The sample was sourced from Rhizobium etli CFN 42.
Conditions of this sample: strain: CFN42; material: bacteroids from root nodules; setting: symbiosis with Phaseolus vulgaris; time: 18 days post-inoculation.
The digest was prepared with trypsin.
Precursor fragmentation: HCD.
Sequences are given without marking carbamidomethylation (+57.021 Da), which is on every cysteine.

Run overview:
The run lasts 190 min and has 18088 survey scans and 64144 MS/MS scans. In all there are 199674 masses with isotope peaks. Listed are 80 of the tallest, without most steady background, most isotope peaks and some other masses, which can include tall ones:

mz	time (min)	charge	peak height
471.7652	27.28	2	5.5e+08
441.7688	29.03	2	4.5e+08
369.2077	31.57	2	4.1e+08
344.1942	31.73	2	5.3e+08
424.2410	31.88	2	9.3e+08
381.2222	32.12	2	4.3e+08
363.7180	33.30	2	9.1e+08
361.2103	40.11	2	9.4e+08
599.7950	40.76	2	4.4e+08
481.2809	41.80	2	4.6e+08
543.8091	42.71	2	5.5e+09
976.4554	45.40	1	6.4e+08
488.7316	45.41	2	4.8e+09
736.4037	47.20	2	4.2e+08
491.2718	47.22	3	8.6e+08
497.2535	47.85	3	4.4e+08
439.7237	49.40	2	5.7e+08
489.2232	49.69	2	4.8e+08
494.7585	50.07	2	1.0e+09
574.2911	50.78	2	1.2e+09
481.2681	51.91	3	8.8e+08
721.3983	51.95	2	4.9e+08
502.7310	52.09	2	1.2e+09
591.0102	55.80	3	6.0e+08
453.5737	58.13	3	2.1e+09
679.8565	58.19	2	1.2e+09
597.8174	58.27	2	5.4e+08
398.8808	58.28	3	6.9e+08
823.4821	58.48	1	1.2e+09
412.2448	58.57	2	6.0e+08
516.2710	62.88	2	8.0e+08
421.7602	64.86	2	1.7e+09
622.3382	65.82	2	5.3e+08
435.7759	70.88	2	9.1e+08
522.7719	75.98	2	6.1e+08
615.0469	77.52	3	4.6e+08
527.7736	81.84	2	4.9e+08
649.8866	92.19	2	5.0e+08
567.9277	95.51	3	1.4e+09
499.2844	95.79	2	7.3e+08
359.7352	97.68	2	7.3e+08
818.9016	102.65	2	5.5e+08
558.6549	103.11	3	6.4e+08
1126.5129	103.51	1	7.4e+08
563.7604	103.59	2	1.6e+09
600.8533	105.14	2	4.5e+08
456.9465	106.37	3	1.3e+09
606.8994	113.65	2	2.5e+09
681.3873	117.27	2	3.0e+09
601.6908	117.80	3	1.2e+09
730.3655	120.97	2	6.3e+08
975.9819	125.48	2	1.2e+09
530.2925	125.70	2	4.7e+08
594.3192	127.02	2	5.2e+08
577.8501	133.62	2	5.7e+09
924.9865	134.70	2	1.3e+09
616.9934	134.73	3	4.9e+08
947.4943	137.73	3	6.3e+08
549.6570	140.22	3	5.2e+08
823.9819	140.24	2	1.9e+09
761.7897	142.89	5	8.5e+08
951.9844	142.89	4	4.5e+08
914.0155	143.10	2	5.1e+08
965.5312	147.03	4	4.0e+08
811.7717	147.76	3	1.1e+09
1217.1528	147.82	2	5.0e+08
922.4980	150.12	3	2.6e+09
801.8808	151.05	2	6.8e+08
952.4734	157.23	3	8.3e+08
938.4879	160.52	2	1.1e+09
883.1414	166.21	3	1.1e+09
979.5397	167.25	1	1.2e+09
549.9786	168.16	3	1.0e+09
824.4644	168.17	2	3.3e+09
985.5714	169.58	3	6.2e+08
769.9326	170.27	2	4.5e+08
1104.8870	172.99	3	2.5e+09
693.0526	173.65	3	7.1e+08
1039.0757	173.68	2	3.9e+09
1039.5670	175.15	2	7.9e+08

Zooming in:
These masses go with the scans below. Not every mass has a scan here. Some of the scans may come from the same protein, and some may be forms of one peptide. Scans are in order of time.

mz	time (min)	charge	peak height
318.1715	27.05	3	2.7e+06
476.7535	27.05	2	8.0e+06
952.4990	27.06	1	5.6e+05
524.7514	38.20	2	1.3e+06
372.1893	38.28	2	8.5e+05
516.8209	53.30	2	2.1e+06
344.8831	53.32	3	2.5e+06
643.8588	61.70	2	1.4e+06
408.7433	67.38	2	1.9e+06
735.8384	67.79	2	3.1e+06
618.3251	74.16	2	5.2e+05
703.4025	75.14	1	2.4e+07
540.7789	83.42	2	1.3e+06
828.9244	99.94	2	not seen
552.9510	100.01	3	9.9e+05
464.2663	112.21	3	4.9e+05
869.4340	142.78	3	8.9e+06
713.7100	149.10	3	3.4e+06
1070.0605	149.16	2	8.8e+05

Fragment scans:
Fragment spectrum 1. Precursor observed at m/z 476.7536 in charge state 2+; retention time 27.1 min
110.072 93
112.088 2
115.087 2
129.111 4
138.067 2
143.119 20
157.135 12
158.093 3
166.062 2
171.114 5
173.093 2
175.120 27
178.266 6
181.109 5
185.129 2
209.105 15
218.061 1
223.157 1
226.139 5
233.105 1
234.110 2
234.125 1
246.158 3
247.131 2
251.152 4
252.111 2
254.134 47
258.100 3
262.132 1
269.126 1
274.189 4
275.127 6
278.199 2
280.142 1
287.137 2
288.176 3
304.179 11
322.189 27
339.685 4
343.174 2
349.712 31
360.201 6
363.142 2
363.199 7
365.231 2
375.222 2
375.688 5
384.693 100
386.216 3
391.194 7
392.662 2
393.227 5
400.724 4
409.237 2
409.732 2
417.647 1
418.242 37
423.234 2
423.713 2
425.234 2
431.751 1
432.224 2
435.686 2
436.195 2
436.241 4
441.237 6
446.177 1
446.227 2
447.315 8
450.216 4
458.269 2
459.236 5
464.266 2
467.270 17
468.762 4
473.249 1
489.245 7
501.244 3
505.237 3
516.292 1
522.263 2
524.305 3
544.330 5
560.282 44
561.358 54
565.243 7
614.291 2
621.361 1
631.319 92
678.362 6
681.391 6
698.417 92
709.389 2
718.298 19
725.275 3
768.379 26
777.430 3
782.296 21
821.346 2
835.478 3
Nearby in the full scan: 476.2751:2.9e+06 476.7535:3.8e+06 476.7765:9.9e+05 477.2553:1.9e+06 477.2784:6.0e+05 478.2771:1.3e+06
Ions assigned:
175.120: y1 +R
246.158: y2 +A
360.201: y3 +N
489.245: y4 +E
560.282: y5 +A
631.319: y6 +A
768.379: y7 +H
384.693: y7(2+)
441.237: y8(2+) +L
185.129: b2 +AL
322.189: b3 +H
393.227: b4 +A
464.266: b5 +A
158.093: y1-NH3
343.174: y3-NH3
614.291: y6-NH3
375.688: y7-H2O(2+)
304.179: b3-H2O
157.135: a2
365.231: a4
181.109: int HA-CO
209.105: int HA
223.157: int LH-CO
251.152: int LH
280.142: int HAA
110.072: imm H
112.088: imm R-NH3
Top candidate: ALHAAENAR
Certainty: 0.99
Protein: Chromosome segregation SMC protein (NXC12_CH03463, A0AAN1BHP4)

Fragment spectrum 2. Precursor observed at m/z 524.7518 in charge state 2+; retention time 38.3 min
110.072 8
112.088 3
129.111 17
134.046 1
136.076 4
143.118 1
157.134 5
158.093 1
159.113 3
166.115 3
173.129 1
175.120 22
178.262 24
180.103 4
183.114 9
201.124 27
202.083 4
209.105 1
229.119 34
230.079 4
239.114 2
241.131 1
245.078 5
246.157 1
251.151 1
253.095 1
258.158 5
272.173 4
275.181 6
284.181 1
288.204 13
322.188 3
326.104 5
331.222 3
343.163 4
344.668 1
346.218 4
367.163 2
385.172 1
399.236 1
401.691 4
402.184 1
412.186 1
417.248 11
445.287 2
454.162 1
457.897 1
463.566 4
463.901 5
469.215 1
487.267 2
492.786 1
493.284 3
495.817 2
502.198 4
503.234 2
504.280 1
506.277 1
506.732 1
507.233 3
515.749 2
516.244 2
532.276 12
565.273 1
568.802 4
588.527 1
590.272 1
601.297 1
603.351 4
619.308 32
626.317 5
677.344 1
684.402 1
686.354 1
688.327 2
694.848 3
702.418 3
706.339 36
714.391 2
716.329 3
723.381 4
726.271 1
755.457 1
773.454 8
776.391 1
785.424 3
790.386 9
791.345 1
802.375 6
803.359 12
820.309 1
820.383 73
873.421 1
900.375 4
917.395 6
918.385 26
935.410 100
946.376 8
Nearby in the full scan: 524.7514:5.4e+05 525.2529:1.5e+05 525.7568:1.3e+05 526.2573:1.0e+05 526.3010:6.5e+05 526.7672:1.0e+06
Ions assigned:
175.120: y1 +R
288.204: y2 +L
417.248: y3 +E
532.276: y4 +D
619.308: y5 +S
706.339: y6 +S
820.383: y7 +N
935.410: y8 +D
229.119: b2 +ID
343.163: b3 +N
158.093: y1-NH3
399.236: y3-H2O
601.297: y5-H2O
688.327: y6-H2O
344.668: y6-H2O(2+)
802.375: y7-H2O
803.359: y7-NH3
401.691: y7-H2O(2+)
402.184: y7-NH3(2+)
917.395: y8-H2O
918.385: y8-NH3
412.186: b4-H2O
201.124: a2
515.749: prec-H2O(2+)
202.083: int NS
230.079: int DN
245.078: int DE
112.088: imm R-NH3
Top candidate: IDNSSDELR
Certainty: 0.99
Protein: Probable protein secretion protein, HlyD family (RHE_CH02813, Q2K6F5)

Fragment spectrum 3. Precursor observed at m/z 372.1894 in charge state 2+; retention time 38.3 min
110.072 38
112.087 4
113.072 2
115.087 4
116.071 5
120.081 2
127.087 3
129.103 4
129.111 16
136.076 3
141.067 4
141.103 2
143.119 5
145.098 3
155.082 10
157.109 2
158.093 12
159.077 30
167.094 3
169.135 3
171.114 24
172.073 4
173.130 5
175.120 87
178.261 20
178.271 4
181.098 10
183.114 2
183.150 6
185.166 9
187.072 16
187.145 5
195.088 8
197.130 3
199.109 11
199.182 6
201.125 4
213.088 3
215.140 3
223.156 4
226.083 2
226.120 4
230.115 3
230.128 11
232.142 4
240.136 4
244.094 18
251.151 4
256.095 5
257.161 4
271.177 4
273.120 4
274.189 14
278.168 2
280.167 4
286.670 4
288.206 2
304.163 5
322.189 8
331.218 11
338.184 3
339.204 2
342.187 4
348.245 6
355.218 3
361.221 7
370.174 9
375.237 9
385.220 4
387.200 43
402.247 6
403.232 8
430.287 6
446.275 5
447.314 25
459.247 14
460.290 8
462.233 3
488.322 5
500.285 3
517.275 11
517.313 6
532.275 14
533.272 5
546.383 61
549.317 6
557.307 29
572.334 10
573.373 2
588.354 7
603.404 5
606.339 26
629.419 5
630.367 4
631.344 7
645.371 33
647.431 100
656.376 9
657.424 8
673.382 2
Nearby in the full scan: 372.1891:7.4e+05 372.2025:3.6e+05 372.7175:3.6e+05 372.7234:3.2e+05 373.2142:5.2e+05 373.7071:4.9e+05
Ions assigned:
175.120: y1 +R
387.200: y3 +PD
500.285: y4 +I
557.307: y5 +G
187.072: b2 +DA
244.094: b3 +G
157.109: y1-H2O
158.093: y1-NH3
273.120: y2-NH3
370.174: y3-NH3
226.083: b3-H2O
159.077: a2
339.204: int AGIP
112.087: imm R-NH3
Top candidate: DAGIPDR
Certainty: 0.85
Protein: Probable protein secretion protein, HlyD family (RHE_CH02813, Q2K6F5)

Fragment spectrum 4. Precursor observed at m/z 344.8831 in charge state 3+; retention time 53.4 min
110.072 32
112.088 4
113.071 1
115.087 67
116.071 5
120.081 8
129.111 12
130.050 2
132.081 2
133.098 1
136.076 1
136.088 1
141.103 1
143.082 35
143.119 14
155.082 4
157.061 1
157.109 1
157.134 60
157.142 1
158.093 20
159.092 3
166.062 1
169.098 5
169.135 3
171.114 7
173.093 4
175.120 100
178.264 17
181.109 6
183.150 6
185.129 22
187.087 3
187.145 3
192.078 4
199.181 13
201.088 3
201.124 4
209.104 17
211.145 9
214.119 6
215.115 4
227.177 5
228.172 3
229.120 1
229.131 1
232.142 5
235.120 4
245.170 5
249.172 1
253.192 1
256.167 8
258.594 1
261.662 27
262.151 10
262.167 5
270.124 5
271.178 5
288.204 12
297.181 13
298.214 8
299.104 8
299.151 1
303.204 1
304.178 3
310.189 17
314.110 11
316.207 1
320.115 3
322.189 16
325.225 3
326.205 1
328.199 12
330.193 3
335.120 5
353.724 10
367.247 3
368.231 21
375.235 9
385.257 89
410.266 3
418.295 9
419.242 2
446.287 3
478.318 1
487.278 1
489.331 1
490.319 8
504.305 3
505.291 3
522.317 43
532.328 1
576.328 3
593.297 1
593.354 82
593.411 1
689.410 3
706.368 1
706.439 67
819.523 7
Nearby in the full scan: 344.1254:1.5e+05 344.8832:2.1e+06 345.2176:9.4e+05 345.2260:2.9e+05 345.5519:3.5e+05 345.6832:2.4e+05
Ions assigned:
175.120: y1 +R
288.204: y2 +L
385.257: y3 +P
522.317: y4 +H
261.662: y4(2+)
593.354: y5 +A
297.181: y5(2+)
706.439: y6 +I
353.724: y6(2+)
819.523: y7 +I
410.266: y7(2+)
143.082: b2 +AA
214.119: b3 +A
157.109: y1-H2O
158.093: y1-NH3
271.178: y2-NH3
367.247: y3-H2O
368.231: y3-NH3
504.305: y4-H2O
505.291: y4-NH3
576.328: y5-NH3
689.410: y6-NH3
115.087: a2
157.134: int AI-CO
181.109: int AH-CO
183.150: int PL-CO
185.129: int AI
199.181: int II-CO
209.104: int AH
211.145: int PL
227.177: int II
235.120: int HP
256.167: int AAI
298.214: int AII
322.189: int IAH
419.242: int IAHP
110.072: imm H
112.088: imm R-NH3
Top candidate: AAAIIAHPLR
Certainty: 0.99
Protein: Chromosome segregation SMC protein (NXC12_CH03463, A0AAN1BHP4)

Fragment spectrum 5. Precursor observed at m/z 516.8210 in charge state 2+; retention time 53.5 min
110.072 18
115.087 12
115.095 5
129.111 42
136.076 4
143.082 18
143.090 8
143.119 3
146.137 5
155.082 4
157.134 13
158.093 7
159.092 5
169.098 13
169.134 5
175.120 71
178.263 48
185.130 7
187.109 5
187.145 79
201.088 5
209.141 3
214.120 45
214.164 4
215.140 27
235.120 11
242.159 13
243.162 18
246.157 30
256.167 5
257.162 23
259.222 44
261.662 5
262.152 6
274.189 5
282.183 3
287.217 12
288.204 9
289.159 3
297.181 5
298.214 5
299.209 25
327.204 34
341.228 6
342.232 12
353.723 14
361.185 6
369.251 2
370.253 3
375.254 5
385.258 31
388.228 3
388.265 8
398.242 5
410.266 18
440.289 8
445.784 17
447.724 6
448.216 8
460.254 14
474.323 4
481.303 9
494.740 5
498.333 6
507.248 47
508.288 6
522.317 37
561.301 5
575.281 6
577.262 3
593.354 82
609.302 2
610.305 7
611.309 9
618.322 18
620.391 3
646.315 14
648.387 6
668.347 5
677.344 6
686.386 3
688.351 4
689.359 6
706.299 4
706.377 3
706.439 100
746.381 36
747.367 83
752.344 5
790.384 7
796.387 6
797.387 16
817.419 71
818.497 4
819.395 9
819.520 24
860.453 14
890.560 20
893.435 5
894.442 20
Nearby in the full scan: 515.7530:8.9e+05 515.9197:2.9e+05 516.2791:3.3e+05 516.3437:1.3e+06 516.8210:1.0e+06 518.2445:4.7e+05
The same neutral mass as scan 4, at another charge and at about the same time. Shared peaks include scan 4's y3, y4, y5, y5(2+), y6, y6(2+), y7 and y7(2+).
Ions assigned:
175.120: y1 +R
288.204: y2 +L
385.258: y3 +P
522.317: y4 +H
593.354: y5 +A
297.181: y5(2+)
706.439: y6 +I
353.723: y6(2+)
819.520: y7 +I
410.266: y7(2+)
890.560: y8 +A
445.784: y8(2+)
481.303: y9(2+) +A
143.082: b2 +AA
214.120: b3 +A
327.204: b4 +I
440.289: b5 +I
648.387: b7 +AH
158.093: y1-NH3
115.087: a2
299.209: a4
620.391: a7
256.167: int AAI
298.214: int AII
369.251: int AAII
110.072: imm H
Top candidate: AAAIIAHPLR
Certainty: 0.99
Protein: Chromosome segregation SMC protein (NXC12_CH03463, A0AAN1BHP4)

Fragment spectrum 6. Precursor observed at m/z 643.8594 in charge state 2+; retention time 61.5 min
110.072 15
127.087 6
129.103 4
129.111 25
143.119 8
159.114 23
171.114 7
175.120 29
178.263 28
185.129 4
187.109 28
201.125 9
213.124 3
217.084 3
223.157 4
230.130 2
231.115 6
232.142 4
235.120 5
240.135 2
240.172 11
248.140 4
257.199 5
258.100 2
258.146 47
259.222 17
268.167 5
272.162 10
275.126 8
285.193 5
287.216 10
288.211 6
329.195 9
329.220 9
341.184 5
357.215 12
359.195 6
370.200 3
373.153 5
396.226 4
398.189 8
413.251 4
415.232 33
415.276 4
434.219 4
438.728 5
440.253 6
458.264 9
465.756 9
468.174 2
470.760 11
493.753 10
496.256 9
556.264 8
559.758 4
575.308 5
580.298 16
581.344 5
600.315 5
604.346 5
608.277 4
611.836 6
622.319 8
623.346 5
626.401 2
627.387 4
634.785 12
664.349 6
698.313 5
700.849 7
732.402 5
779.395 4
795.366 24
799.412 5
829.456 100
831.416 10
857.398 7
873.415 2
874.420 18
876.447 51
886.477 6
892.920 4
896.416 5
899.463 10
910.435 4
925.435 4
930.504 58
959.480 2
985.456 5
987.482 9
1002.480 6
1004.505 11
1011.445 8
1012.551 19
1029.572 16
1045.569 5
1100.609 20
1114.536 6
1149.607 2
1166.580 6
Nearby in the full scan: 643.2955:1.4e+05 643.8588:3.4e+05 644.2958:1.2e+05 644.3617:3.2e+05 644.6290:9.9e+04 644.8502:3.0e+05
Ions assigned:
175.120: y1 +R
604.346: y6
732.402: y7 +Q
829.456: y8 +P
415.232: y8(2+)
930.504: y9 +T
465.756: y9(2+)
1029.572: y10 +V
1100.609: y11 +A
187.109: b2 +SV
258.146: b3 +A
357.215: b4 +V
458.264: b5 +T
1012.551: y10-NH3
240.135: b3-H2O
440.253: b5-H2O
159.114: a2
329.220: a4
272.162: int AVT
359.195: int SGTI
Top candidate: SVAVTPQASGTIR
Certainty: 0.99
Protein: Probable protein secretion protein, HlyD family (RHE_CH02813, Q2K6F5)

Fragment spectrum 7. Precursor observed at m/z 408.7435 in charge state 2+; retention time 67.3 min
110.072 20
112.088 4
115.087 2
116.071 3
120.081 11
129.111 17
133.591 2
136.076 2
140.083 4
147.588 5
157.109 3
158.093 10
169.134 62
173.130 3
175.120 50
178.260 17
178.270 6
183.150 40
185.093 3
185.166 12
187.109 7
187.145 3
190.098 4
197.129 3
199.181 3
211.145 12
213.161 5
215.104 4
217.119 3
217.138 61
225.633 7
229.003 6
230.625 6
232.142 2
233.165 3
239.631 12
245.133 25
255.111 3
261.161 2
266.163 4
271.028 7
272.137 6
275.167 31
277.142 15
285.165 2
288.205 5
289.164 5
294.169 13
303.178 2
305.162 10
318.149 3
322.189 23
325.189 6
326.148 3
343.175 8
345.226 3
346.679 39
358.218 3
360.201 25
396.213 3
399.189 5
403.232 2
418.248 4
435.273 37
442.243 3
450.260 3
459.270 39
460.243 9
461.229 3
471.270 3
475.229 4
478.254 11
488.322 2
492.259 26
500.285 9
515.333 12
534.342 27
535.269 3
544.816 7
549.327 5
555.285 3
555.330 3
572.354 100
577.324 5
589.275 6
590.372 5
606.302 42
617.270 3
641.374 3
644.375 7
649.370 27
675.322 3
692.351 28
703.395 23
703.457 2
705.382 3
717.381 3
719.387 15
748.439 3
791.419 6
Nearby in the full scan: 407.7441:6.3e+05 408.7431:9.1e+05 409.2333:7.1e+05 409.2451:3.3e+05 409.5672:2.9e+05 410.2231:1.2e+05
Ions assigned:
175.120: y1 +R
289.164: y2 +N
360.201: y3 +A
459.270: y4 +V
572.354: y5 +L
703.395: y6 +M
245.133: b2 +LM
358.218: b3 +L
157.109: y1-H2O
158.093: y1-NH3
272.137: y2-NH3
343.175: y3-NH3
442.243: y4-NH3
555.330: y5-NH3
217.138: a2
112.088: imm R-NH3
Top candidate: LMLVANR
Certainty: 0.99
Protein: Probable rRNA (Guanine-N2-)-methyltransferase, small subunit protein (RHE_CH00110, Q2KE01)

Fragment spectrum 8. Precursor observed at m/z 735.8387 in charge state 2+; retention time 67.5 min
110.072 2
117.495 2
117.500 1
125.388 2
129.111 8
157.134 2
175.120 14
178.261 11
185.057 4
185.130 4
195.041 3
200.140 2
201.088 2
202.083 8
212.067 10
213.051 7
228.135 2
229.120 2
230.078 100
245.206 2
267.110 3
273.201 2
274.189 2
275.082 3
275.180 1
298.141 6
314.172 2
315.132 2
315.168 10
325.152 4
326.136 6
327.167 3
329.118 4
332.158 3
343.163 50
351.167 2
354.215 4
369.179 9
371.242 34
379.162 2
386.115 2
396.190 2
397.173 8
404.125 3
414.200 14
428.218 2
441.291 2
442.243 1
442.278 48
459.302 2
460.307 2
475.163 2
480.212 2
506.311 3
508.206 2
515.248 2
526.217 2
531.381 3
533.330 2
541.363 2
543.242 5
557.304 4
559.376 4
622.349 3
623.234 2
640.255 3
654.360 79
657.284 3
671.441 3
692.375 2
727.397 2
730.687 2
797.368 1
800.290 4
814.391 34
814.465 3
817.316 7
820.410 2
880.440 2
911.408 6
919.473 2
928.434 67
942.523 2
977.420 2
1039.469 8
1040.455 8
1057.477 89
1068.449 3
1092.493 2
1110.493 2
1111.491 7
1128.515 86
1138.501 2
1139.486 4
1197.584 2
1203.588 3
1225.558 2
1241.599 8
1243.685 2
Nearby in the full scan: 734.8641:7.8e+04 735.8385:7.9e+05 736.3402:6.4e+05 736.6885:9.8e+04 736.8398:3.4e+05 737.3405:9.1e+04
Ions assigned:
175.120: y1 +R
274.189: y2 +V
371.242: y3 +P
442.278: y4 +A
557.304: y5 +D
654.360: y6 +P
814.391: y7 +C
928.434: y8 +N
1057.477: y9 +E
1128.515: y10 +A
1241.599: y11 +L
230.078: b2 +DN
343.163: b3 +L
414.200: b4 +A
543.242: b5 +E
657.284: b6 +N
817.316: b7 +C
354.215: y3-NH3
797.368: y7-NH3
911.408: y8-NH3
1039.469: y9-H2O
1040.455: y9-NH3
1111.491: y10-NH3
212.067: b2-H2O
213.051: b2-NH3
325.152: b3-H2O
326.136: b3-NH3
396.190: b4-H2O
397.173: b4-NH3
526.217: b5-NH3
640.255: b6-NH3
800.290: b7-NH3
202.083: a2
315.168: a3
515.248: a5
157.134: int LA-CO
185.130: int LA
200.140: int NL-CO
201.088: int AE
228.135: int NL
275.082: int NC
314.172: int LAE
315.132: int AEN
386.115: int ENC-H2O
404.125: int ENC
428.218: int NLAE
475.163: int AENC
Top candidate: DNLAENCPDAPVR
Certainty: 0.99
Protein: Probable rRNA (Guanine-N2-)-methyltransferase, small subunit protein (RHE_CH00110, Q2KE01)

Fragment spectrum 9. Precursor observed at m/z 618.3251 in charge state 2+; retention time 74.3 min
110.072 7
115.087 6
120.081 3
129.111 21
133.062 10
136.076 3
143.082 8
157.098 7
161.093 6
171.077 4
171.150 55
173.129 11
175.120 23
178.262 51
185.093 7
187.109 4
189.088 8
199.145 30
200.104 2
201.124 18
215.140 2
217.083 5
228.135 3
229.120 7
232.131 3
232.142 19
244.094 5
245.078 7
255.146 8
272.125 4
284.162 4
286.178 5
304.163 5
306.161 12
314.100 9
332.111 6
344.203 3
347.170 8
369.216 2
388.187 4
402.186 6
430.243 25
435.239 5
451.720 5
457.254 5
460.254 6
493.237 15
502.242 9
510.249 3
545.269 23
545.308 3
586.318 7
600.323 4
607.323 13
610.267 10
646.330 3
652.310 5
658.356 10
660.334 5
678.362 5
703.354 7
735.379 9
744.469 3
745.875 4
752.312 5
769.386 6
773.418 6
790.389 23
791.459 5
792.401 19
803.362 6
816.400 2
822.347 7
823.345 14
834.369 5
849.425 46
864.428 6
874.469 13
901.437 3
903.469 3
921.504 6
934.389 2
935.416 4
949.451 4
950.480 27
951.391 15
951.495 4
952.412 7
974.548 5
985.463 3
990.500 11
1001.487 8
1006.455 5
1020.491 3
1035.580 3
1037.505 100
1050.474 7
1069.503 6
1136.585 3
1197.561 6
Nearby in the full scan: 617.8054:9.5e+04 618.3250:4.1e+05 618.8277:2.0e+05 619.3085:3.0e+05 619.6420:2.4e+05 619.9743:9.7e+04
Ions assigned:
175.120: y1 +R
232.142: y2 +G
347.170: y3 +N[+0.9840]
460.254: y4 +I
607.323: y5 +F
678.362: y6 +A
735.379: y7 +G
792.401: y8 +G
849.425: y9 +G
950.480: y10 +T
1037.505: y11 +S
1136.585: y12 +V
199.145: b2 +VV
286.178: b3 +S
510.249: y11-H2O(2+)
369.216: b4-H2O
171.150: a2
120.081: imm F
Top candidate: VVSTGGGAFIN[+0.9840]GR
Certainty: 0.99
Protein: Shikimate kinase (aroK, Q2K3L2)

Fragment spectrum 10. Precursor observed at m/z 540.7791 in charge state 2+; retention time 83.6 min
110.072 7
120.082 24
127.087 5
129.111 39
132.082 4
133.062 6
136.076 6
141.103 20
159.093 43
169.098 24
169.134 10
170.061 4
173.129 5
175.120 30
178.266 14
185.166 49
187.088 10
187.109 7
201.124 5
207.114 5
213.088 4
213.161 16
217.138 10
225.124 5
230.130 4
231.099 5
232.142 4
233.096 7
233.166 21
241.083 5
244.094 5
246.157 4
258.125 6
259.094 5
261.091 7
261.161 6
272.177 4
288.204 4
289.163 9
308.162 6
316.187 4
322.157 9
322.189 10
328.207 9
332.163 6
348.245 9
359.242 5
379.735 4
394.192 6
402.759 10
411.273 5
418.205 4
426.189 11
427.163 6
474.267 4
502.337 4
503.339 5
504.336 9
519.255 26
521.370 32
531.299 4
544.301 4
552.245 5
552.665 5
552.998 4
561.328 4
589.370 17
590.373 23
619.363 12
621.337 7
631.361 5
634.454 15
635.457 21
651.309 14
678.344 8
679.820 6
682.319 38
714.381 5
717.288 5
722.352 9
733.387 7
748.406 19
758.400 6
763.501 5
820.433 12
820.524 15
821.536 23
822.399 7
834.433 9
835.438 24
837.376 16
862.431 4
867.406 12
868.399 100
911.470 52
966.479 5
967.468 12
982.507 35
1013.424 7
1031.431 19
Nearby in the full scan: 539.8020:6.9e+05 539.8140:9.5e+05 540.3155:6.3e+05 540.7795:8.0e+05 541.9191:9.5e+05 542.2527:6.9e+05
Ions assigned:
175.120: y1 +R
289.163: y2 +N
418.205: y3 +E
519.255: y4 +T
682.319: y5 +Y
868.399: y6 +W
967.468: y7 +V
213.161: b2 +IV
426.189: y6-NH3(2+)
185.166: a2
136.076: imm Y
159.093: imm W
Top candidate: IVWYTENR
Certainty: 0.99
Protein: Chromosome segregation SMC protein (NXC12_CH03463, A0AAN1BHP4)

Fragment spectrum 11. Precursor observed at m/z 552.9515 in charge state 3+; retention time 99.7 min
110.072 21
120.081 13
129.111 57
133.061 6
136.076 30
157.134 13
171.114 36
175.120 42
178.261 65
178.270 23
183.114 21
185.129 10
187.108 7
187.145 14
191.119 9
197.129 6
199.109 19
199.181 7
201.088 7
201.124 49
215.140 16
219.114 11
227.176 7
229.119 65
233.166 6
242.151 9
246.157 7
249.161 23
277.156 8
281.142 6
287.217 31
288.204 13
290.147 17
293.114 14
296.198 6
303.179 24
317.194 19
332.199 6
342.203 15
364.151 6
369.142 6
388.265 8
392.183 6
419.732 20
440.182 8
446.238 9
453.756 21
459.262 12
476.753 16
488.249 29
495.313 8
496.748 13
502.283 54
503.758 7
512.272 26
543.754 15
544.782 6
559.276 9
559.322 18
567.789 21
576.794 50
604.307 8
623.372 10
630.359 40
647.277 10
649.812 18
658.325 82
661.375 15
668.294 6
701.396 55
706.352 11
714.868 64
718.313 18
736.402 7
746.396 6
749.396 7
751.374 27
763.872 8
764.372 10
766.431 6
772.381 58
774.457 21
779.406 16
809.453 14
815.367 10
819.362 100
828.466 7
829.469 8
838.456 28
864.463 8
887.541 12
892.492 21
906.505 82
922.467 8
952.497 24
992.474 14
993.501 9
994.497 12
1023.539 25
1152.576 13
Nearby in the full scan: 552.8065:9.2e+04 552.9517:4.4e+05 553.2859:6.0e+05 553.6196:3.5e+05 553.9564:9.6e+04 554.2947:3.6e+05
Ions assigned:
175.120: y1 +R
246.157: y2 +A
317.194: y3 +A
446.238: y4 +E
559.322: y5 +L
630.359: y6 +A
701.396: y7 +A
838.456: y8 +H
419.732: y8(2+)
952.497: y9 +N
476.753: y9(2+)
1023.539: y10 +A
512.272: y10(2+)
1152.576: y11 +E
576.794: y11(2+)
658.325: y12(2+) +Y
714.868: y13(2+) +L
772.381: y14(2+) +D
229.119: b2 +LD
342.203: b3 +L
706.352: b13(2+)
503.758: y10-NH3(2+)
567.789: y11-H2O(2+)
649.812: y12-NH3(2+)
763.872: y14-NH3(2+)
201.124: a2
157.134: int AL-CO
185.129: int AL
201.088: int EA
249.161: int LY-CO
277.156: int LY
293.114: int YE
364.151: int YEA
392.183: int DLY
110.072: imm H
136.076: imm Y
764.372: y14-NH3(2+) isotope
Top candidate: LDLYEANHAALEAAR
Certainty: 0.99
Protein: Probable rRNA (Guanine-N2-)-methyltransferase, small subunit protein (RHE_CH00110, Q2KE01)

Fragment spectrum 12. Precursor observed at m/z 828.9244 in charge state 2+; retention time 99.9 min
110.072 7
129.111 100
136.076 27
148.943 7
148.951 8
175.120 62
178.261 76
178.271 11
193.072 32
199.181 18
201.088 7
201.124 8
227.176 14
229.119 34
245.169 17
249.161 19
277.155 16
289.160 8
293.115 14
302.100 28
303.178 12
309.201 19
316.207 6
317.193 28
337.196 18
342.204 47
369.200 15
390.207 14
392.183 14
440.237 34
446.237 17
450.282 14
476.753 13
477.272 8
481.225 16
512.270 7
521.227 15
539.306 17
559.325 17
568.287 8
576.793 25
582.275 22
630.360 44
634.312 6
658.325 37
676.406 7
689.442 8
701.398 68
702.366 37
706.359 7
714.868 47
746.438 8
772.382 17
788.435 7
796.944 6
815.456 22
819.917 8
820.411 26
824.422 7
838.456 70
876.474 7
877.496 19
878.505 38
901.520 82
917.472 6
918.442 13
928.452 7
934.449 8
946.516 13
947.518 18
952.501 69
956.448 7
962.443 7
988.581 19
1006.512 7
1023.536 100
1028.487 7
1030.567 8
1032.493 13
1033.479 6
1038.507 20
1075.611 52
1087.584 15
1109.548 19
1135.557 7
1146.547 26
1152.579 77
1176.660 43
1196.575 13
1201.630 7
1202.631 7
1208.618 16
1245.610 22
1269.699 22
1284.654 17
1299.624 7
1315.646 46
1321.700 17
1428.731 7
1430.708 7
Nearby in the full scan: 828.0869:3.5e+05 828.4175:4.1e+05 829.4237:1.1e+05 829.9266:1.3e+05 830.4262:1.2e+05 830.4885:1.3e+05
The same neutral mass as scan 11, at another charge and at about the same time. Shared peaks include scan 11's y9(2+), y10, y10(2+), y11, y11(2+), y12(2+), y13(2+) and y14(2+).
Ions assigned:
175.120: y1 +R
317.193: y3 +AA
446.237: y4 +E
559.325: y5 +L
630.360: y6 +A
701.398: y7 +A
838.456: y8 +H
952.501: y9 +N
476.753: y9(2+)
1023.536: y10 +A
512.270: y10(2+)
1152.579: y11 +E
576.793: y11(2+)
1315.646: y12 +Y
658.325: y12(2+)
1428.731: y13 +L
714.868: y13(2+)
772.382: y14(2+) +D
229.119: b2 +LD
342.204: b3 +L
634.312: b5 +YE
956.448: b8 +ANH
1006.512: y10-NH3
1135.557: y11-NH3
201.124: a2
928.452: a8
819.917: prec-H2O(2+)
820.411: prec-NH3(2+)
201.088: int EA
249.161: int LY-CO
277.155: int LY
293.115: int YE
392.183: int DLY
521.227: int DLYE
110.072: imm H
136.076: imm Y
Top candidate: LDLYEANHAALEAAR
Certainty: 0.99
Protein: Probable rRNA (Guanine-N2-)-methyltransferase, small subunit protein (RHE_CH00110, Q2KE01)

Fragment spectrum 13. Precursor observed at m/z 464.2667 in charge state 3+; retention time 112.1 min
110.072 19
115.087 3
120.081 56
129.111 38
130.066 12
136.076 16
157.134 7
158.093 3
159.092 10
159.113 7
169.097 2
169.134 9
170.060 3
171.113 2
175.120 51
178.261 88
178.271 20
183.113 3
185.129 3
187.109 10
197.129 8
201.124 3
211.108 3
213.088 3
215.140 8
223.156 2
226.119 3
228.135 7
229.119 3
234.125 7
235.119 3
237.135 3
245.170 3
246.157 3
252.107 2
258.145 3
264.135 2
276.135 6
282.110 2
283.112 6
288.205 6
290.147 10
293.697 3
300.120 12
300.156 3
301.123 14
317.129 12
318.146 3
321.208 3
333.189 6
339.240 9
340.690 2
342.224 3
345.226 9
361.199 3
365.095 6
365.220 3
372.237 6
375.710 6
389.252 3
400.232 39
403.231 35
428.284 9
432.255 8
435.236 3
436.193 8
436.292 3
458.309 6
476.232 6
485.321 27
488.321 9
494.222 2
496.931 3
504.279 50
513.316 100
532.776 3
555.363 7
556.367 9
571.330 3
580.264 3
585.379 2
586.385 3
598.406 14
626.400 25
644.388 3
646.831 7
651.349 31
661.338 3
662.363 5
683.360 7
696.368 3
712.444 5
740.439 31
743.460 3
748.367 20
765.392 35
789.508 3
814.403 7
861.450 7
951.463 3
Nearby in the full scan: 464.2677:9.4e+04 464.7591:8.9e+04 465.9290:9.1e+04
Ions assigned:
175.120: y1 +R
290.147: y2 +D
403.231: y3 +L
504.279: y4 +T
651.349: y5 +F
765.392: y6 +N
400.232: b4
513.316: b5 +L
626.400: b6 +L
740.439: b7 +N
158.093: y1-NH3
748.367: y6-NH3
861.450: y7-NH3
372.237: a4
485.321: a5
598.406: a6
712.444: a7
157.134: int AL-CO
185.129: int AL
197.129: int TL-H2O
201.124: int LD-CO
215.140: int TL
228.135: int LN
229.119: int LD
120.081: imm F
Top candidate: RTAALLNFTLDR
Certainty: 0.99
Protein: Hypothetical conserved protein (RHE_PF00026, Q2JZR6)

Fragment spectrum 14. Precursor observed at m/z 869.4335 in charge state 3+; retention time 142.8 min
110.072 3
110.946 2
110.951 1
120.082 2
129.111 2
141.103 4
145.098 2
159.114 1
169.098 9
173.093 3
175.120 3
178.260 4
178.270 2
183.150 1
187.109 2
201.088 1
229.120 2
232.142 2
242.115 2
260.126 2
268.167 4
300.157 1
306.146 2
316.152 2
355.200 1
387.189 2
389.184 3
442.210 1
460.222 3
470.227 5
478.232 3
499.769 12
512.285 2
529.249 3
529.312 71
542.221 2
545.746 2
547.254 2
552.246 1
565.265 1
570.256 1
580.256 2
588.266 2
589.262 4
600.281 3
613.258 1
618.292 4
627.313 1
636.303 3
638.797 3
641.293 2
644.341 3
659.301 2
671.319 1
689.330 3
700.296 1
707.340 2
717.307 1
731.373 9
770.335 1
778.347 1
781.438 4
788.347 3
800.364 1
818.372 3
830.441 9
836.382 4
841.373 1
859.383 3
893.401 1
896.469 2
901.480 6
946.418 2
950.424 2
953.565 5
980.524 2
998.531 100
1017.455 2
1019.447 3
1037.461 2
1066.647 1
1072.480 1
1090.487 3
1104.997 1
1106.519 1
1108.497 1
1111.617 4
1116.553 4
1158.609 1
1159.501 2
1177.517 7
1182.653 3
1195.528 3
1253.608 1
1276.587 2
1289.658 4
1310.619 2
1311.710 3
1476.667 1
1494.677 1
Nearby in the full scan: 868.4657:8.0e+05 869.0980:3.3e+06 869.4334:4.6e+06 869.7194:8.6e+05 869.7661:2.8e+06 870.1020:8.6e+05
Ions assigned:
175.120: y1 +R
529.312: y5
644.341: y6 +D
731.373: y7 +S
830.441: y8 +V
901.480: y9 +A
998.531: y10 +P
499.769: y10(2+)
1111.617: y11 +I
1182.653: y12 +A
1311.710: y13 +E
173.093: b2 +TA
260.126: b3 +S
478.232: b5 +FA
565.265: b6 +S
636.303: b7 +A
707.340: b8 +A
836.382: b9 +E
893.401: b10 +G
950.424: b11 +G
1037.461: b12 +S
1108.497: b13 +A
1195.528: b14 +S
1494.677: b17 +VEA
512.285: y5-NH3
627.313: y6-NH3
980.524: y10-H2O
242.115: b3-H2O
389.184: b4-H2O
460.222: b5-H2O
547.254: b6-H2O
618.292: b7-H2O
689.330: b8-H2O
818.372: b9-H2O
1019.447: b12-H2O
1090.487: b13-H2O
1177.517: b14-H2O
1276.587: b15-H2O
1476.667: b17-H2O
145.098: a2
141.103: int PA-CO
159.114: int SV-CO
169.098: int PA
187.109: int SV
201.088: int AE
229.120: int VE
268.167: int PAV
300.157: int VEA
306.146: int ASF
316.152: int SVE
355.200: int PAVS
387.189: int ASVE
470.227: int PAVSD
120.082: imm F
Top candidate: TASFASAAEGGSASVEAIPAVSDPGLSR with an M+1 precursor
Certainty: 0.99
Protein: Electron transfer flavoprotein subunit alpha (etfAf, Q2JYP2)

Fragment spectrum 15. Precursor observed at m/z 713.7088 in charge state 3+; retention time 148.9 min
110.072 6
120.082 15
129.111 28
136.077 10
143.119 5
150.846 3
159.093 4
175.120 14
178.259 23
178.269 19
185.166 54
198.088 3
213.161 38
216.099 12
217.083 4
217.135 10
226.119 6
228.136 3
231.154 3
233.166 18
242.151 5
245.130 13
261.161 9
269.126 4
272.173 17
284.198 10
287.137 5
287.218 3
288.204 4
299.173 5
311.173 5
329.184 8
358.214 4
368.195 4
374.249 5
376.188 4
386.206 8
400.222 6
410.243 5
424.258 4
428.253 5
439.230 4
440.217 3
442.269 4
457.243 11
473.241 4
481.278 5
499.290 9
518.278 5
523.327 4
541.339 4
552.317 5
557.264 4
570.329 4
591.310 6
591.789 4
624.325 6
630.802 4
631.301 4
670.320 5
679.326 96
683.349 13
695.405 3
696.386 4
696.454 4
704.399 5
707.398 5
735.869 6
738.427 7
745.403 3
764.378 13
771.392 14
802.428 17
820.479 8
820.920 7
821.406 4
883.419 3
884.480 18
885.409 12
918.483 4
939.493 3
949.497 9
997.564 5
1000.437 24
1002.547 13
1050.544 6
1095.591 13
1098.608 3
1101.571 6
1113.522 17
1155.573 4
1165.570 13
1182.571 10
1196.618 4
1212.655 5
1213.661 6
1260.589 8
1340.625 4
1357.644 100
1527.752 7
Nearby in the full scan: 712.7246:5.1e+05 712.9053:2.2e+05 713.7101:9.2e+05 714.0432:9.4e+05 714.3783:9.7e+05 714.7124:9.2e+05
Ions assigned:
175.120: y1 +R
683.349: y5
885.409: y7 +SD
1000.437: y8 +D
1113.522: y9 +I
557.264: y9(2+)
1260.589: y10 +F
630.802: y10(2+)
1357.644: y11 +P
679.326: y11(2+)
735.869: y12(2+) +I
1527.752: y13 +G
764.378: y13(2+)
820.920: y14(2+) +L
213.161: b2 +IV
284.198: b3 +A
499.290: b5 +SQ
918.483: b17(2+)
287.137: y2-NH3
400.222: y3-NH3
1340.625: y11-NH3
670.320: y11-H2O(2+)
481.278: b5-H2O
185.166: a2
198.088: int SQ-H2O
216.099: int SQ
217.135: int PF-CO
233.166: int FI-CO
242.151: int QL
245.130: int PF
261.161: int FI
299.173: int QLG
311.173: int SQL-H2O
329.184: int SQL
358.214: int IPF
376.188: int FID
386.206: int VASQ
473.241: int PFID
110.072: imm H
120.082: imm F
631.301: y10(2+) isotope
Top candidate: IVASQLGIPFIDSDHEIER
Certainty: 0.99
Protein: Shikimate kinase (aroK, Q2K3L2)

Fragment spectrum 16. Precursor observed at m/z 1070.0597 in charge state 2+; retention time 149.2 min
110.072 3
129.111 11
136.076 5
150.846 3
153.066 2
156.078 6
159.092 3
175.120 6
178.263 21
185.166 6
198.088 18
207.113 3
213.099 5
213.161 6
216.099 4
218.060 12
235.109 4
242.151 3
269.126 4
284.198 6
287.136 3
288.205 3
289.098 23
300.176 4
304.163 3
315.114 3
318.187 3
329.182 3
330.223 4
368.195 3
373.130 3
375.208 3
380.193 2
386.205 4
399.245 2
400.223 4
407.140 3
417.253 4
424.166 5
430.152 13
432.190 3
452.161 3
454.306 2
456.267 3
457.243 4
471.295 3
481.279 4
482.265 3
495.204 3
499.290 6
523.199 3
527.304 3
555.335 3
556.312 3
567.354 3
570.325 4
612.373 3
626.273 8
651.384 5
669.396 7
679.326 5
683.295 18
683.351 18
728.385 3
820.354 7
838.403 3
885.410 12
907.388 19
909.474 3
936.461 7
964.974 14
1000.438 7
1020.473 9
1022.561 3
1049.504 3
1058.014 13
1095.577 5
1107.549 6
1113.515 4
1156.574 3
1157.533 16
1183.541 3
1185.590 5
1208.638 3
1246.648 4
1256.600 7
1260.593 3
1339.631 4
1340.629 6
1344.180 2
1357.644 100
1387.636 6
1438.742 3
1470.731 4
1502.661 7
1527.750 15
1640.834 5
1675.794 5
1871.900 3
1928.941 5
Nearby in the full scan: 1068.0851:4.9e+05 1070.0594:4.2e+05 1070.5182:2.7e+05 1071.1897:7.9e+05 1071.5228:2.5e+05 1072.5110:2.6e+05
The same neutral mass as scan 15, at another charge and at about the same time. Shared peaks include scan 15's y5, y7, y8, y9, y10, y11, y11(2+) and y13.
Ions assigned:
175.120: y1 +R
304.163: y2 +E
683.351: y5 +HEI
885.410: y7 +SD
1000.438: y8 +D
1113.515: y9 +I
1260.593: y10 +F
1357.644: y11 +P
679.326: y11(2+)
1470.731: y12 +I
1527.750: y13 +G
1640.834: y14 +L
213.161: b2 +IV
284.198: b3 +A
499.290: b5 +SQ
612.373: b6 +L
669.396: b7 +G
287.136: y2-NH3
400.223: y3-NH3
1339.631: y11-H2O
1340.629: y11-NH3
481.279: b5-H2O
482.265: b5-NH3
651.384: b7-H2O
909.474: b17-H2O(2+)
185.166: a2
471.295: a5
329.182: int SQL
380.193: int HEI
386.205: int VASQ
110.072: imm H
Top candidate: IVASQLGIPFIDSDHEIER
Certainty: 0.99
Protein: Shikimate kinase (aroK, Q2K3L2)

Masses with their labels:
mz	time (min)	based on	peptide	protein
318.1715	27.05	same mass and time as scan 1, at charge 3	ALHAAENAR	Chromosome segregation SMC protein (A0AAN1BHP4)
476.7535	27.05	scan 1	ALHAAENAR	Chromosome segregation SMC protein (A0AAN1BHP4)
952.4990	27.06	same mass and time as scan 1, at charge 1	ALHAAENAR	Chromosome segregation SMC protein (A0AAN1BHP4)
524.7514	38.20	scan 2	IDNSSDELR	Probable protein secretion protein, HlyD family (Q2K6F5)
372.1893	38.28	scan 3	DAGIPDR	Probable protein secretion protein, HlyD family (Q2K6F5)
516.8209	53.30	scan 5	AAAIIAHPLR	Chromosome segregation SMC protein (A0AAN1BHP4)
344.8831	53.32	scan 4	AAAIIAHPLR	Chromosome segregation SMC protein (A0AAN1BHP4)
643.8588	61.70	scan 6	SVAVTPQASGTIR	Probable protein secretion protein, HlyD family (Q2K6F5)
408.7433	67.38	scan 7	LMLVANR	Probable rRNA (Guanine-N2-)-methyltransferase, small subunit protein (Q2KE01)
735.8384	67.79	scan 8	DNLAENCPDAPVR	Probable rRNA (Guanine-N2-)-methyltransferase, small subunit protein (Q2KE01)
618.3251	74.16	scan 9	VVSTGGGAFIN[+0.9840]GR	aroK
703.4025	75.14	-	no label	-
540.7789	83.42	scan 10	IVWYTENR	Chromosome segregation SMC protein (A0AAN1BHP4)
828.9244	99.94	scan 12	LDLYEANHAALEAAR	Probable rRNA (Guanine-N2-)-methyltransferase, small subunit protein (Q2KE01)
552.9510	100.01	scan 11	LDLYEANHAALEAAR	Probable rRNA (Guanine-N2-)-methyltransferase, small subunit protein (Q2KE01)
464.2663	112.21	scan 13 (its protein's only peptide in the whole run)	RTAALLNFTLDR	Hypothetical conserved protein (Q2JZR6) (rests on one peptide)
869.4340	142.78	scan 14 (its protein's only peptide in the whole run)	TASFASAAEGGSASVEAIPAVSDPGLSR with an M+1 precursor	etfAf (rests on one peptide)
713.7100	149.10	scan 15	IVASQLGIPFIDSDHEIER	aroK
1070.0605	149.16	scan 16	IVASQLGIPFIDSDHEIER	aroK

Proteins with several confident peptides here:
- Scans 1, 4, 5 and 10: 3 peptides of Chromosome segregation SMC protein (NXC12_CH03463, A0AAN1BHP4). These scans cover residues 30-37, 58-66 and 377-386 of its 386 residues.
- Scans 2, 3 and 6: 3 peptides of Probable protein secretion protein, HlyD family (RHE_CH02813, Q2K6F5). These scans cover residues 34-40, 111-123 and 296-304 of its 401 residues.
- Scans 7, 8, 11 and 12: 3 peptides of Probable rRNA (Guanine-N2-)-methyltransferase, small subunit protein (RHE_CH00110, Q2KE01). These scans cover residues 222-249 and 301-307 of its 338 residues.
- Scans 9, 15 and 16: 2 peptides of Shikimate kinase (aroK, Q2K3L2). These scans cover residues 41-59 and 95-107 of its 195 residues.